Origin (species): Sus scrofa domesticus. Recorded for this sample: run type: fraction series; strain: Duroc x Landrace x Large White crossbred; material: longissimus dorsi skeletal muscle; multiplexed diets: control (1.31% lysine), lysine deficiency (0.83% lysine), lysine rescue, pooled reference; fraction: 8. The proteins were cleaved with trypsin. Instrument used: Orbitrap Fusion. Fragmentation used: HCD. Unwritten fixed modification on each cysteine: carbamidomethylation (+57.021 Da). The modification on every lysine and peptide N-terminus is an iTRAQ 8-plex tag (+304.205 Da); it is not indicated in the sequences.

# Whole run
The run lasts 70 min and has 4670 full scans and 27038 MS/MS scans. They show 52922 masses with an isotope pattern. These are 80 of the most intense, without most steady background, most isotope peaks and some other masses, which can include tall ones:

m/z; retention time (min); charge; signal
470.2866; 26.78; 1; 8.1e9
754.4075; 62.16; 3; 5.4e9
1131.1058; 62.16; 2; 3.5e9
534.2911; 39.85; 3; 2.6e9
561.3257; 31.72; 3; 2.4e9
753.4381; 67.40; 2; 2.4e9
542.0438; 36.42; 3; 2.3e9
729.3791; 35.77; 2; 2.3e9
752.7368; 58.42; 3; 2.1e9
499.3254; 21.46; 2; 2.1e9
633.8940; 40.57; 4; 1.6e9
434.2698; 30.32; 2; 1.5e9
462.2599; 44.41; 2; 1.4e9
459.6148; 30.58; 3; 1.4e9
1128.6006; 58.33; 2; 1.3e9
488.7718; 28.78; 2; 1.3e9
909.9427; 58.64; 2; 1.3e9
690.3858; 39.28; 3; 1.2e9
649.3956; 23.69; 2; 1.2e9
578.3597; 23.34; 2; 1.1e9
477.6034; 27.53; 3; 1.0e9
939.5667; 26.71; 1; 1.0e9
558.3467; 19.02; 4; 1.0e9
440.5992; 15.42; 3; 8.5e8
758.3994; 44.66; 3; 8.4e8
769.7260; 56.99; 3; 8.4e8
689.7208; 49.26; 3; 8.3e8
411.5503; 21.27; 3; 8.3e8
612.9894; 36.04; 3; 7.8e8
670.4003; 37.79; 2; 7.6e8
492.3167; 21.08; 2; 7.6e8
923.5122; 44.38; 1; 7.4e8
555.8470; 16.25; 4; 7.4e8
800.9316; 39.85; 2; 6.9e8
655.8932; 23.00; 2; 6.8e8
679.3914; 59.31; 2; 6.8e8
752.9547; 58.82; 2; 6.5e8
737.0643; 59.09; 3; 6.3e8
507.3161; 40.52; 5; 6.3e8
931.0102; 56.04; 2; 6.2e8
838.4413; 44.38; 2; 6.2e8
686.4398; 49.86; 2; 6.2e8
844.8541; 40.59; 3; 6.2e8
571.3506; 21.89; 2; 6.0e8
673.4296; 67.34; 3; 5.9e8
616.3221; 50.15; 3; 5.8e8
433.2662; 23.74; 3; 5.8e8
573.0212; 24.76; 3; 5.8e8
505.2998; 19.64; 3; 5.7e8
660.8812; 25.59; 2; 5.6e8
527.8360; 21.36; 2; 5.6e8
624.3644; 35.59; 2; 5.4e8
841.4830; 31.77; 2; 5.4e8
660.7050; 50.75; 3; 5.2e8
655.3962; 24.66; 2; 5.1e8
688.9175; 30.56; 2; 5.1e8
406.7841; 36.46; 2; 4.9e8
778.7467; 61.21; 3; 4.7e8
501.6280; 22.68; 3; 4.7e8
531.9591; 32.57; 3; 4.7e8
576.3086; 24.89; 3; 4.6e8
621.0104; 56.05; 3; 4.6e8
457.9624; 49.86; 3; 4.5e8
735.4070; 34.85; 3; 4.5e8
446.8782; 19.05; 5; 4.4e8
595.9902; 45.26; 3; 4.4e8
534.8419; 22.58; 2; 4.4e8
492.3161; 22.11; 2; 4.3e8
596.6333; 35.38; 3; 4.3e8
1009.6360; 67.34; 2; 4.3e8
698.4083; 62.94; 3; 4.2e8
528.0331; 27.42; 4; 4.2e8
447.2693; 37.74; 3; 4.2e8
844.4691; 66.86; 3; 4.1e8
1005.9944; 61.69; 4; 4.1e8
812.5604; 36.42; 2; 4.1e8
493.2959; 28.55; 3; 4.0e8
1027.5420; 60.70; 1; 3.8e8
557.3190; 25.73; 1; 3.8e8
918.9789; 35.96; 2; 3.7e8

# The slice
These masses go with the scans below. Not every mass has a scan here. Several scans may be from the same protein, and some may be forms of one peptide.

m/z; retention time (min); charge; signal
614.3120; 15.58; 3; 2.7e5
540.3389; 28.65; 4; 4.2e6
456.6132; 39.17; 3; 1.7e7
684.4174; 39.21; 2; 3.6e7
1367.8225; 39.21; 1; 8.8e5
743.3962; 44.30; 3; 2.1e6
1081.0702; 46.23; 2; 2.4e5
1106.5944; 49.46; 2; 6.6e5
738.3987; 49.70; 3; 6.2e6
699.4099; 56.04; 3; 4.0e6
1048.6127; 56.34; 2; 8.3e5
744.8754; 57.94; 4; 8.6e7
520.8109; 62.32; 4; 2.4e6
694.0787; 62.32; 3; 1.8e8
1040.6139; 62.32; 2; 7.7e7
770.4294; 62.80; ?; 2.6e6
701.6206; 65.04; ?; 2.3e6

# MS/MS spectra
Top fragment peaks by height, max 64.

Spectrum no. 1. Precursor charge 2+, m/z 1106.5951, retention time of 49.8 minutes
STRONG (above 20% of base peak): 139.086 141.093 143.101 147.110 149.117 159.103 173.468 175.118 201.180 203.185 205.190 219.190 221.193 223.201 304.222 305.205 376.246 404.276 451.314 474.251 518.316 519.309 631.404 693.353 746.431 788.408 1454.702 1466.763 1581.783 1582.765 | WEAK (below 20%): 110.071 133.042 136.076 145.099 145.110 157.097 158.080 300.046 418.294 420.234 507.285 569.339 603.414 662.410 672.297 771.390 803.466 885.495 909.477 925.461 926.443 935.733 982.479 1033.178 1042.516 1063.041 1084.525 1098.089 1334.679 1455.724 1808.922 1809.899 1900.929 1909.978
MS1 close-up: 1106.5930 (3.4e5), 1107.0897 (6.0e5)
Annotated peaks:
m/z 110.07: immonium H
m/z 175.12: y1+
m/z 404.28: b1+
m/z 518.32: b2+
m/z 603.41: a3+
m/z 631.40: b3+
m/z 746.43: b4+
m/z 771.39: y8-NH3+
m/z 788.41: y8+
m/z 803.47: b5+
m/z 925.46: y9+
m/z 982.48: y10+
m/z 1098.09: prec-NH3++
m/z 1334.68: y14-H2O+
m/z 1466.76: y16+
m/z 1581.78: y17+
m/z 1808.92: y19+
m/z 1909.98: b17+
Match: VNIN[Deamidated]GGAVSLGHPIGMSGAR (prob. 99%)
Source protein: Acetyl-CoA acetyltransferase, mitochondrial (ACAT1, A0A4X1UYA3)

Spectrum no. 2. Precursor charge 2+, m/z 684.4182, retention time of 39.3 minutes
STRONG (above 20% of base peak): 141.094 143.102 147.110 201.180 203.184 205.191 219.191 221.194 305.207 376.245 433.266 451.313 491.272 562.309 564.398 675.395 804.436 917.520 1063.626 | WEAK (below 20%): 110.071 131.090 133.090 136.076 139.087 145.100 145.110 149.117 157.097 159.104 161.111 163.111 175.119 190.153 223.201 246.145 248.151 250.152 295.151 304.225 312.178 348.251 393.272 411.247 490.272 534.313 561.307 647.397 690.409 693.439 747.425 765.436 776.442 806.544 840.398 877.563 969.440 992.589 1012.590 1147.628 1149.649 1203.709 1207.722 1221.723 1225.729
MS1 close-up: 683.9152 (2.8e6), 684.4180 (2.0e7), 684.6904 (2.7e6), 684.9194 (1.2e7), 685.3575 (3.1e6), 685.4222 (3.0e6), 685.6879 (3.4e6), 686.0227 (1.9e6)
Annotated peaks:
m/z 348.25: a1+
m/z 376.25: b1+
m/z 451.31: y1+
m/z 491.27: b2+
m/z 534.31: a3+
m/z 562.31: b3+
m/z 564.40: y2+
m/z 647.40: a4+
m/z 675.40: b4+
m/z 693.44: y3+
m/z 776.44: a5+
m/z 804.44: b5+
m/z 877.56: y5+
m/z 917.52: b6+
m/z 992.59: y6+
Match: ADAIEIK (prob. 95%)
Source protein: a variant or close relative of SH3 domain-containing protein (A0A8D1MNM1)

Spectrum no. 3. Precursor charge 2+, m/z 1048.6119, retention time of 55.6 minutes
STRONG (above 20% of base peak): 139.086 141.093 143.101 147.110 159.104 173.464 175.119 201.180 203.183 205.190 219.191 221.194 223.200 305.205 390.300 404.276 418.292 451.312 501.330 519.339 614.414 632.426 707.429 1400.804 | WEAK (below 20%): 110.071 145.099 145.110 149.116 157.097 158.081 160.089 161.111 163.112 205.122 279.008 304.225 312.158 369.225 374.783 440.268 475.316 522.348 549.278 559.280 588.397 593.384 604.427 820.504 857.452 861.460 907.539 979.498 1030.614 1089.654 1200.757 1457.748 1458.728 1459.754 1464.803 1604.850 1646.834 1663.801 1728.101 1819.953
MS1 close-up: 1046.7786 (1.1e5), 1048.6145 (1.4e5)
Annotated peaks:
m/z 390.30: a1+
m/z 418.29: b1+
m/z 451.31: y1+
m/z 501.33: b2-H2O+
m/z 519.34: b2+
m/z 522.35: y2+
m/z 593.38: y3+
m/z 604.43: a3+
m/z 614.41: b3-H2O+
m/z 632.43: b3+
m/z 707.43: y4+
m/z 820.50: y5+
m/z 907.54: y6+
m/z 1464.80: y11+
Match: ITIPVDM[Oxidation]VSINAAK (prob. 99%)
Source protein: a variant or close relative of SH3 domain-containing protein (A0A8D1MNM1)

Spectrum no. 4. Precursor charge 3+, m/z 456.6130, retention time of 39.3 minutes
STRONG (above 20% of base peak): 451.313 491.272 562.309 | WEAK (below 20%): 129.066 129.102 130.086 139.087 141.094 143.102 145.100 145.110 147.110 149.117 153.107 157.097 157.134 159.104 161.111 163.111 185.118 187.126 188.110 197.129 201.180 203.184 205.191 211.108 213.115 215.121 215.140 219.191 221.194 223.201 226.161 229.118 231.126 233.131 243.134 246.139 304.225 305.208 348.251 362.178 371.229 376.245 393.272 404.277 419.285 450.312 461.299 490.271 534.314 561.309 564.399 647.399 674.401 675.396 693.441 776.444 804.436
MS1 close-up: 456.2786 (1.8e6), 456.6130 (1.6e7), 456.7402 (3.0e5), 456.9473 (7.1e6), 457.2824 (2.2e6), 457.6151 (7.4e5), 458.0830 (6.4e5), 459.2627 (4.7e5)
The same neutral mass as scan 2, at another charge and at about the same time. The peaks in common include that scan's b1+, b2+, b3+, b4+, b5+, y1+, y2+ and y3+.
Annotated peaks:
m/z 226.16: y1++
m/z 243.13: int. IE
m/z 305.21: whole tag
m/z 348.25: a1+
m/z 376.25: b1+
m/z 451.31: y1+
m/z 491.27: b2+
m/z 534.31: a3+
m/z 562.31: b3+
m/z 564.40: y2+
m/z 647.40: a4+
m/z 675.40: b4+
m/z 693.44: y3+
m/z 776.44: a5+
m/z 804.44: b5+
Match: ADAIEIK (prob. 98%)
Source protein: a variant or close relative of SH3 domain-containing protein (A0A8D1MNM1)

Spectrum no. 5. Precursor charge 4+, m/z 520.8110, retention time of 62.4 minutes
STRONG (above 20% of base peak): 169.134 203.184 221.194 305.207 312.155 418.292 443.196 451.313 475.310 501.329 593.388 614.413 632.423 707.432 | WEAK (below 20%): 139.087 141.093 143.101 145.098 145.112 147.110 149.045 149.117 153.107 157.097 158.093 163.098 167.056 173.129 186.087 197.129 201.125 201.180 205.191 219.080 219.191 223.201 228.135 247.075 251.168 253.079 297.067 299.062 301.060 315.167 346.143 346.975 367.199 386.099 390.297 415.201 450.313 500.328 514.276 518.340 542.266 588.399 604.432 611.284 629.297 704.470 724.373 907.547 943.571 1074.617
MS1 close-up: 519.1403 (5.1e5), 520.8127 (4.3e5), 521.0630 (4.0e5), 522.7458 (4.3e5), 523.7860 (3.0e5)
Relative to scan 3, the neutral mass is about 15.99 Da lighter. Recurring here: scan 3's b1+, b3+, y1+, y3+, y4+ and y6+.
Annotated peaks:
m/z 312.16: int. PVD
m/z 315.17: int. SIN
m/z 346.14: int. VDM
m/z 390.30: a1+
m/z 418.29: b1+
m/z 443.20: int. PVDM
m/z 451.31: y1+
m/z 501.33: b2-H2O+
m/z 593.39: y3+
m/z 604.43: a3+
m/z 614.41: b3-H2O+
m/z 629.30: int. PVDMVS
m/z 632.42: b3+
m/z 707.43: y4+
m/z 907.55: y6+
m/z 943.57: b6+
m/z 1074.62: b7+
Match: ITIPVDMVSINAAK (prob. 99%)
Source protein: a variant or close relative of SH3 domain-containing protein (A0A8D1MNM1)

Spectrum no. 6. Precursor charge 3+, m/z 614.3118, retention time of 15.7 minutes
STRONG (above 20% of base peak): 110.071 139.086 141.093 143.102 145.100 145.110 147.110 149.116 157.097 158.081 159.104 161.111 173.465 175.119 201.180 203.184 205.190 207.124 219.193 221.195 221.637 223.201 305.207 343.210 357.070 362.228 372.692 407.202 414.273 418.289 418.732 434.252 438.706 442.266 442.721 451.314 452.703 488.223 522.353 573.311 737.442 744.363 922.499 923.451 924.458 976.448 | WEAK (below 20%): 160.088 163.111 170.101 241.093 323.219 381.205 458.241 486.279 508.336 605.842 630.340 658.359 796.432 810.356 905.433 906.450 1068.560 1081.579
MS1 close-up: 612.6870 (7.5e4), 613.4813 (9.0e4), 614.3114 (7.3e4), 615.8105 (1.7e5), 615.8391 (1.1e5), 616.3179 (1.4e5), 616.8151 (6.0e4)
Annotated peaks:
m/z 110.07: immonium H
m/z 221.64: b1++
m/z 372.69: b4++
m/z 414.27: a1+
m/z 442.27: b1+
m/z 451.31: y1+
m/z 452.70: b5++
m/z 488.22: b6++
m/z 522.35: y2+
m/z 573.31: b2+
m/z 630.34: b3+
m/z 737.44: y4+
m/z 744.36: b4+
Match: HMGNCAENTAK (prob. 99%)
Source protein: Acetyl-CoA acetyltransferase, mitochondrial (ACAT1, A0A4X1UYA3)

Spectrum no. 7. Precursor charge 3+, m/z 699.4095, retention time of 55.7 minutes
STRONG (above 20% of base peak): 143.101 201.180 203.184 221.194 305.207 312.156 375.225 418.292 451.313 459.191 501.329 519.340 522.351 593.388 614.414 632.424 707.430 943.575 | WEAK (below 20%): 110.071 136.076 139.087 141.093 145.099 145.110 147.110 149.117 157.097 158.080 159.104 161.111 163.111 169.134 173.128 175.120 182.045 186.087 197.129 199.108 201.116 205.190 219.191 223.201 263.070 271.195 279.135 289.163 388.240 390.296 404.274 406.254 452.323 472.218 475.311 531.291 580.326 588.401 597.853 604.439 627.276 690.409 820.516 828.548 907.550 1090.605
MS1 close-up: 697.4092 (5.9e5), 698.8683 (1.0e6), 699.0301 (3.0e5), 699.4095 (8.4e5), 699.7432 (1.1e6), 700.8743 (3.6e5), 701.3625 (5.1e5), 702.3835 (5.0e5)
Same neutral mass as scan 3, at another charge and at about the same time. The peaks in common include that scan's b2+, b3+, y1+, y2+, y3+, y4+, y5+ and y6+.
Annotated peaks:
m/z 169.13: int. PV-CO
m/z 186.09: int. NA
m/z 197.13: int. PV
m/z 263.07: int. DM[Oxidation]
m/z 312.16: int. PVD
m/z 390.30: a1+
m/z 418.29: b1+
m/z 451.31: y1+
m/z 459.19: int. PVDM[Oxidation]
m/z 501.33: b2-H2O+
m/z 519.34: b2+
m/z 522.35: y2+
m/z 593.39: y3+
m/z 604.44: a3+
m/z 614.41: b3-H2O+
m/z 632.42: b3+
m/z 690.41: y4-NH3+
m/z 707.43: y4+
m/z 820.52: y5+
m/z 828.55: b5+
m/z 907.55: y6+
m/z 943.58: b6+
m/z 1090.61: b7+
Match: ITIPVDM[Oxidation]VSINAAK (prob. 99%)
Source protein: a variant or close relative of SH3 domain-containing protein (A0A8D1MNM1)

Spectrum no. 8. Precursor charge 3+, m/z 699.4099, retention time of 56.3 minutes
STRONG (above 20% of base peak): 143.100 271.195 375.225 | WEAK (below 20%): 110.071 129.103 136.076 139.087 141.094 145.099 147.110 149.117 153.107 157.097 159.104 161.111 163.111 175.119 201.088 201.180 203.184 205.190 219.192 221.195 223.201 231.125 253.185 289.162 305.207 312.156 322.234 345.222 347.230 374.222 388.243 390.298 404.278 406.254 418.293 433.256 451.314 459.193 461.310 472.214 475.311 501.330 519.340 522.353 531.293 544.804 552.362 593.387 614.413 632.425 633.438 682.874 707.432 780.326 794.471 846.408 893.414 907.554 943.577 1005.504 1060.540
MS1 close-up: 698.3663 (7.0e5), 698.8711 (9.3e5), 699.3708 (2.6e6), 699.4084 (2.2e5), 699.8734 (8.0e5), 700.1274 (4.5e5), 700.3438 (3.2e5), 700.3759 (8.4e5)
Same precursor as scan 7. The peaks in common include scan 7's b2+, b3+, b6+, y1+, y2+, y3+, y4+ and y6+.
Annotated peaks:
m/z 390.30: a1+
m/z 418.29: b1+
m/z 451.31: y1+
m/z 501.33: b2-H2O+
m/z 519.34: b2+
m/z 522.35: y2+
m/z 593.39: y3+
m/z 614.41: b3-H2O+
m/z 632.43: b3+
m/z 707.43: y4+
m/z 907.55: y6+
m/z 943.58: b6+
Match: ITIPVDM[Oxidation]VSINAAK (prob. 99%)
Source protein: a variant or close relative of SH3 domain-containing protein (A0A8D1MNM1)

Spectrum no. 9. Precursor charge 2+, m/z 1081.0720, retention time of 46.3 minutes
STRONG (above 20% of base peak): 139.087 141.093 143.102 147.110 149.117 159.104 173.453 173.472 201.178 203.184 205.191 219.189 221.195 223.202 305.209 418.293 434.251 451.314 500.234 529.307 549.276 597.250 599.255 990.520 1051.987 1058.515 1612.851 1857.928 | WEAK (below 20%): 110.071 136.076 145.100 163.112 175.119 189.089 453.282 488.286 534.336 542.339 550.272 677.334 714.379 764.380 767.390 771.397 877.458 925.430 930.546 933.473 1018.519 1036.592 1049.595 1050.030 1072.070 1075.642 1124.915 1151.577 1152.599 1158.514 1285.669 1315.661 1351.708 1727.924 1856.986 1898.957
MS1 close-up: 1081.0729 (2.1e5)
Annotated peaks: nothing assigned
Match: unknown

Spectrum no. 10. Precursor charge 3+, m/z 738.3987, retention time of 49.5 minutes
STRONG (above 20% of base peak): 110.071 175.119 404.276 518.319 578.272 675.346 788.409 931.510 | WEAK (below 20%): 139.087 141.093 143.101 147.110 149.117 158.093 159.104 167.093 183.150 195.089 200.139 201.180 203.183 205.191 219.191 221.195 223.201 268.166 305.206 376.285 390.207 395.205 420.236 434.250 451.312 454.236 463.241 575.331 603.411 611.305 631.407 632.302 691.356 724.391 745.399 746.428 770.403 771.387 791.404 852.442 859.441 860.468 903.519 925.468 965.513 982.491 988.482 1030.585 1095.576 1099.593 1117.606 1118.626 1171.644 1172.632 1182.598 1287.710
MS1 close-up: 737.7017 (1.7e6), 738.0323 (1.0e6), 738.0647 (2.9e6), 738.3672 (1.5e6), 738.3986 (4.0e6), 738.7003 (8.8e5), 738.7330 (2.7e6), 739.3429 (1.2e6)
Annotated peaks:
m/z 110.07: immonium H
m/z 158.09: y1-NH3+
m/z 167.09: int. GH-CO
m/z 175.12: y1+
m/z 195.09: int. GH
m/z 268.17: int. PIG
m/z 376.29: a1+
m/z 390.21: y4+
m/z 395.21: int. SLGH
m/z 404.28: b1+
m/z 454.24: y9-H2O++
m/z 463.24: y9++
m/z 518.32: b2+
m/z 578.27: y6+
m/z 603.41: a3+
m/z 631.41: b3+
m/z 691.36: y7+
m/z 746.43: b4+
m/z 770.40: y8-H2O+
m/z 771.39: y8-NH3+
m/z 788.41: y8+
m/z 791.40: y17++
m/z 860.47: b6+
m/z 903.52: a7+
m/z 925.47: y9+
m/z 931.51: b7+
m/z 982.49: y10+
m/z 1030.59: b8+
m/z 1095.58: y11+
m/z 1099.59: b9-H2O+
m/z 1117.61: b9+
m/z 1182.60: y12+
m/z 1287.71: b11+
Match: VNIN[Deamidated]GGAVSLGHPIGMSGAR selected as M+1 (prob. 90%)
Source protein: Acetyl-CoA acetyltransferase, mitochondrial (ACAT1, A0A4X1UYA3)

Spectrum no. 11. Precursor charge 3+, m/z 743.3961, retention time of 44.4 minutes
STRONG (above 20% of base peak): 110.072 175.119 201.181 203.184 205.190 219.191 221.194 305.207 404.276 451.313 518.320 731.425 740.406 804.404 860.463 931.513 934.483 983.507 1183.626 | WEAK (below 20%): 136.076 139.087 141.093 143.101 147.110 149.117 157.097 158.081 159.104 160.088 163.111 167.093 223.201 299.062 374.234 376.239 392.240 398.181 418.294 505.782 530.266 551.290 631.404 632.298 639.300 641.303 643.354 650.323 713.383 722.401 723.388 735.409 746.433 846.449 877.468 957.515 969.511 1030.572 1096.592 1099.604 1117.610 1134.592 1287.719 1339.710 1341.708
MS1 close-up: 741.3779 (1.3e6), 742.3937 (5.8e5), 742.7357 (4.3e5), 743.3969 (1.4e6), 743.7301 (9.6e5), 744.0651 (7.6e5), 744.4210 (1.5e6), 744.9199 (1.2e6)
Relative to scan 1, this peptide measures about 15.99 Da heavier. The peaks in common include that scan's b1+, b2+, b3+, b4+ and y1+. Shifted by that mass: scan 1's y8+ to 804.40.
Annotated peaks:
m/z 110.07: immonium H
m/z 175.12: y1+
m/z 404.28: b1+
m/z 518.32: b2+
m/z 530.27: y6-CH4SO+
m/z 631.40: b3+
m/z 643.35: y7-CH4SO+
m/z 740.41: y8-CH4SO+
m/z 746.43: b4+
m/z 804.40: y8+
m/z 860.46: b6+
m/z 931.51: b7+
m/z 934.48: y10-CH4SO+
m/z 983.51: b18-NH3++
m/z 1030.57: b8+
m/z 1099.60: b9-H2O+
m/z 1117.61: b9+
m/z 1134.59: y12-CH4SO+
m/z 1287.72: b11+
Match: VNIN[Deamidated]GGAVSLGHPIGM[Oxidation]SGAR (prob. 85%); alternatively VNIN[Deamidated]GGAVSLGHP[Oxidation]IGMSGAR (prob. 15%)
The peaks do not settle the modification site.
Source protein: Acetyl-CoA acetyltransferase, mitochondrial (ACAT1, A0A4X1UYA3)

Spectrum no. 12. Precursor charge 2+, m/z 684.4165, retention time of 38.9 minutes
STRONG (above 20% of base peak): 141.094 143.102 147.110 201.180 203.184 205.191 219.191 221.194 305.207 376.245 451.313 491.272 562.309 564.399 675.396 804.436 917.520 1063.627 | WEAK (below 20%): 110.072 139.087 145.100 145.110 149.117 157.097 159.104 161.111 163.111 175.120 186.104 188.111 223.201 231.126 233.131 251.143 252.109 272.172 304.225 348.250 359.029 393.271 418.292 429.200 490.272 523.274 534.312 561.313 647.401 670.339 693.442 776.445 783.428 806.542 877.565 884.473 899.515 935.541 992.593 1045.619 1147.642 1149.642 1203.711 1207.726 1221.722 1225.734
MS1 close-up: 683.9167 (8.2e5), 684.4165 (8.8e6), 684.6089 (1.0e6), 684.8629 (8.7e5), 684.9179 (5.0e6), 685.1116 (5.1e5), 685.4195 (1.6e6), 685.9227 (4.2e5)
Same neutral mass as scan 4, in a different charge state and at about the same time. The peaks in common include scan 4's b1+, b2+, b3+, b4+, b5+, y1+, y2+ and y3+.
Annotated peaks:
m/z 348.25: a1+
m/z 376.25: b1+
m/z 451.31: y1+
m/z 491.27: b2+
m/z 534.31: a3+
m/z 562.31: b3+
m/z 564.40: y2+
m/z 647.40: a4+
m/z 675.40: b4+
m/z 693.44: y3+
m/z 776.45: a5+
m/z 804.44: b5+
m/z 806.54: y4+
m/z 877.57: y5+
m/z 899.52: b6-H2O+
m/z 917.52: b6+
m/z 992.59: y6+
Match: ADAIEIK (prob. 98%)
Source protein: a variant or close relative of SH3 domain-containing protein (A0A8D1MNM1)

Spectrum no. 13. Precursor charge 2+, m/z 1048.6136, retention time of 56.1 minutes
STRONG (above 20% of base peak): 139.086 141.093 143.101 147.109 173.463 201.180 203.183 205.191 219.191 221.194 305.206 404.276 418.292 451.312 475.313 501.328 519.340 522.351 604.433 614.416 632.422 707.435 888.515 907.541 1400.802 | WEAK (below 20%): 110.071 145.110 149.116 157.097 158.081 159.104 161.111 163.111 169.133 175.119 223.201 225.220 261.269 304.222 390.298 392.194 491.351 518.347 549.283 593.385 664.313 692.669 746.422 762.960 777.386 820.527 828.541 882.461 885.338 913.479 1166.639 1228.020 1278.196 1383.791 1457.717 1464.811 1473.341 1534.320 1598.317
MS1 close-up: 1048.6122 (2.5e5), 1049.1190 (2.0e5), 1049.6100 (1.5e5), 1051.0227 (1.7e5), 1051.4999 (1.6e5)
Same precursor as scan 3. The peaks in common include that scan's b1+, b2+, b3+, y1+, y2+, y3+, y4+ and y6+.
Annotated peaks:
m/z 390.30: a1+
m/z 418.29: b1+
m/z 451.31: y1+
m/z 491.35: a2+
m/z 501.33: b2-H2O+
m/z 519.34: b2+
m/z 522.35: y2+
m/z 593.39: y3+
m/z 604.43: a3+
m/z 614.42: b3-H2O+
m/z 632.42: b3+
m/z 707.44: y4+
m/z 828.54: b5+
m/z 907.54: y6+
Match: ITIPVDM[Oxidation]VSINAAK (prob. 99%)
Source protein: a variant or close relative of SH3 domain-containing protein (A0A8D1MNM1)

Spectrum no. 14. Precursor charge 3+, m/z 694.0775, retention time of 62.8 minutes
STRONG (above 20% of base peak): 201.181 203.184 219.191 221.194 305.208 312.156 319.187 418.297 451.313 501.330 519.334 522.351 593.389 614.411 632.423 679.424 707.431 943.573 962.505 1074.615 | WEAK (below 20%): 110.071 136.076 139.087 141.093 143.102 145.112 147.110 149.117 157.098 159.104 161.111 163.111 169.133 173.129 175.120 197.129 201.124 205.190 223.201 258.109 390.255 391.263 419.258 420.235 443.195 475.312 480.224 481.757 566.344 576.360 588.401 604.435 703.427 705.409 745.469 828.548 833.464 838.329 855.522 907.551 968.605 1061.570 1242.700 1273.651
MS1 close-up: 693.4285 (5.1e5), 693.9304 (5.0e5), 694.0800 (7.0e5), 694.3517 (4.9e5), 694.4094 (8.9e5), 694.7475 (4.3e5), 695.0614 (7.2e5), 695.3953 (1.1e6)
The same neutral mass as scan 5, in a different charge state and at about the same time. Shared peaks include that scan's b1+, b3+, b6+, b7+, y1+, y3+, y4+ and y6+.
Annotated peaks:
m/z 169.13: int. PV-CO
m/z 173.13: int. SI-CO
m/z 197.13: int. PV
m/z 201.12: int. SI
m/z 312.16: int. PVD
m/z 418.30: b1+
m/z 443.20: int. PVDM
m/z 451.31: y1+
m/z 501.33: b2-H2O+
m/z 519.33: b2+
m/z 522.35: y2+
m/z 576.36: y3-NH3+
m/z 593.39: y3+
m/z 604.44: a3+
m/z 614.41: b3-H2O+
m/z 632.42: b3+
m/z 707.43: y4+
m/z 828.55: b5+
m/z 907.55: y6+
m/z 943.57: b6+
m/z 1074.62: b7+
m/z 1242.70: b9-H2O+
Match: ITIPVDMVSINAAK (prob. 99%)
Source protein: a variant or close relative of SH3 domain-containing protein (A0A8D1MNM1)

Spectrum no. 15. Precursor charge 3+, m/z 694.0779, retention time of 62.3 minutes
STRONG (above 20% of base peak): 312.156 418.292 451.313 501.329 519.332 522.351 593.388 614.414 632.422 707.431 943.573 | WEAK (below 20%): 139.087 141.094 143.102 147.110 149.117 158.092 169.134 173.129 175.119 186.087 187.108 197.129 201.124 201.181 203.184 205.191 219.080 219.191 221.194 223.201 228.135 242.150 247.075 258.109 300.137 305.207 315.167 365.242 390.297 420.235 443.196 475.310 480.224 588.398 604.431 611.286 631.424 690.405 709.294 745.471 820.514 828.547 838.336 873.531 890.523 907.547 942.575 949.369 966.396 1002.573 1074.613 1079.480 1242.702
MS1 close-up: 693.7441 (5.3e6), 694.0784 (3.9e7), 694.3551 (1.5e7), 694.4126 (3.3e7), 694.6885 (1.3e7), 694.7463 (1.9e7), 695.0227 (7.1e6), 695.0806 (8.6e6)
The same precursor as scan 14 and at about the same time. The peaks in common include that scan's b5+, b6+, b7+, y1+, y2+, y3+, y4+ and y6+.
Annotated peaks:
m/z 158.09: int. NA-CO
m/z 169.13: int. PV-CO
m/z 173.13: int. SI-CO
m/z 186.09: int. NA
m/z 187.11: int. VS
m/z 197.13: int. PV
m/z 201.12: int. SI
m/z 219.08: int. DM-CO
m/z 228.14: int. IN
m/z 247.08: int. DM
m/z 312.16: int. PVD
m/z 390.30: a1+
m/z 418.29: b1+
m/z 443.20: int. PVDM
m/z 451.31: y1+
m/z 501.33: b2-H2O+
m/z 519.33: b2+
m/z 522.35: y2+
m/z 593.39: y3+
m/z 604.43: a3+
m/z 614.41: b3-H2O+
m/z 632.42: b3+
m/z 690.41: y4-NH3+
m/z 707.43: y4+
m/z 820.51: y5+
m/z 828.55: b5+
m/z 890.52: y6-NH3+
m/z 907.55: y6+
m/z 943.57: b6+
m/z 1074.61: b7+
m/z 1242.70: b9-H2O+
Match: ITIPVDMVSINAAK (prob. 99%)
Source protein: a variant or close relative of SH3 domain-containing protein (A0A8D1MNM1)
Further peaks fit a co-eluting peptide: DVILQELQENDSSMR/3 at m/z 694.35, with y1+ 175.12, y4+ 480.22, b4+ 745.47, b5+ 873.53, b6+ 1002.57

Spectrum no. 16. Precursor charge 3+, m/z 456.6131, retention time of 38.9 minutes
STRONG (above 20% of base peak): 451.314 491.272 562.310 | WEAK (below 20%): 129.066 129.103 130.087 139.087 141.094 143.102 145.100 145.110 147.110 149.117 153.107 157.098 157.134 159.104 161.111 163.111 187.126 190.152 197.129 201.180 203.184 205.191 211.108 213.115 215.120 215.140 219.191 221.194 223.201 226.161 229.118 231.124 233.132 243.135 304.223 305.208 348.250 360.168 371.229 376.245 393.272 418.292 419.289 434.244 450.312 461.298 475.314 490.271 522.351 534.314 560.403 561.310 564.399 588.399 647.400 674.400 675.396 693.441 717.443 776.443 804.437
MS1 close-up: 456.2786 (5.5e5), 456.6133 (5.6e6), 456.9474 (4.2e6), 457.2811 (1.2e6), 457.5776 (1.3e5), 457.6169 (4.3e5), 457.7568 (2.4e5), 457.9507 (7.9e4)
The same precursor as scan 4 and at about the same time. The peaks in common include scan 4's b2+, b3+, b4+, b5+, y1+, y1++, y2+ and y3+.
Annotated peaks:
m/z 215.14: int. IE-CO
m/z 226.16: y1++
m/z 243.14: int. IE
m/z 348.25: a1+
m/z 376.25: b1+
m/z 451.31: y1+
m/z 491.27: b2+
m/z 534.31: a3+
m/z 562.31: b3+
m/z 564.40: y2+
m/z 647.40: a4+
m/z 675.40: b4+
m/z 693.44: y3+
m/z 776.44: a5+
m/z 804.44: b5+
Match: ADAIEIK (prob. 95%)
Source protein: a variant or close relative of SH3 domain-containing protein (A0A8D1MNM1)

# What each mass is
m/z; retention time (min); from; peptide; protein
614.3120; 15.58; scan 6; HMGNCAENTAK; ACAT1
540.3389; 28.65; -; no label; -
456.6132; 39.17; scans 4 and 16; ADAIEIK; a variant or close relative of SH3 domain-containing protein (A0A8D1MNM1)
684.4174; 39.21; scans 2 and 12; ADAIEIK; a variant or close relative of SH3 domain-containing protein (A0A8D1MNM1)
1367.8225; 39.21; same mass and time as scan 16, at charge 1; ADAIEIK; a variant or close relative of SH3 domain-containing protein (A0A8D1MNM1)
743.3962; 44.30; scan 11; VNIN[Deamidated]GGAVSLGHPIGM[Oxidation]SGAR (site uncertain); ACAT1
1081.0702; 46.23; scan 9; no label; -
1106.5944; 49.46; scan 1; VNIN[Deamidated]GGAVSLGHPIGMSGAR; ACAT1
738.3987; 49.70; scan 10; VNIN[Deamidated]GGAVSLGHPIGMSGAR selected as M+1; ACAT1
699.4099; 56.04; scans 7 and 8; ITIPVDM[Oxidation]VSINAAK; a variant or close relative of SH3 domain-containing protein (A0A8D1MNM1)
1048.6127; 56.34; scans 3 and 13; ITIPVDM[Oxidation]VSINAAK; a variant or close relative of SH3 domain-containing protein (A0A8D1MNM1)
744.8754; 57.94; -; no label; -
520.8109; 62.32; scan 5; ITIPVDMVSINAAK; a variant or close relative of SH3 domain-containing protein (A0A8D1MNM1)
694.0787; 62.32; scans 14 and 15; ITIPVDMVSINAAK; a variant or close relative of SH3 domain-containing protein (A0A8D1MNM1)
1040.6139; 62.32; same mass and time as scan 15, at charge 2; ITIPVDMVSINAAK; a variant or close relative of SH3 domain-containing protein (A0A8D1MNM1)
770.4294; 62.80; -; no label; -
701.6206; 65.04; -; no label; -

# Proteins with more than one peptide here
- Scans 1, 6, 10 and 11: 2 peptides of Acetyl-CoA acetyltransferase, mitochondrial (ACAT1, A0A4X1UYA3). These scans cover residues 239-249 and 421-440 of its 474 residues.
- Scans 2, 3, 4, 5, 7, 8, 12, 13, 14, 15 and 16: 2 peptides of SH3 domain-containing protein (A0A8D1MNM1) or of its close relatives.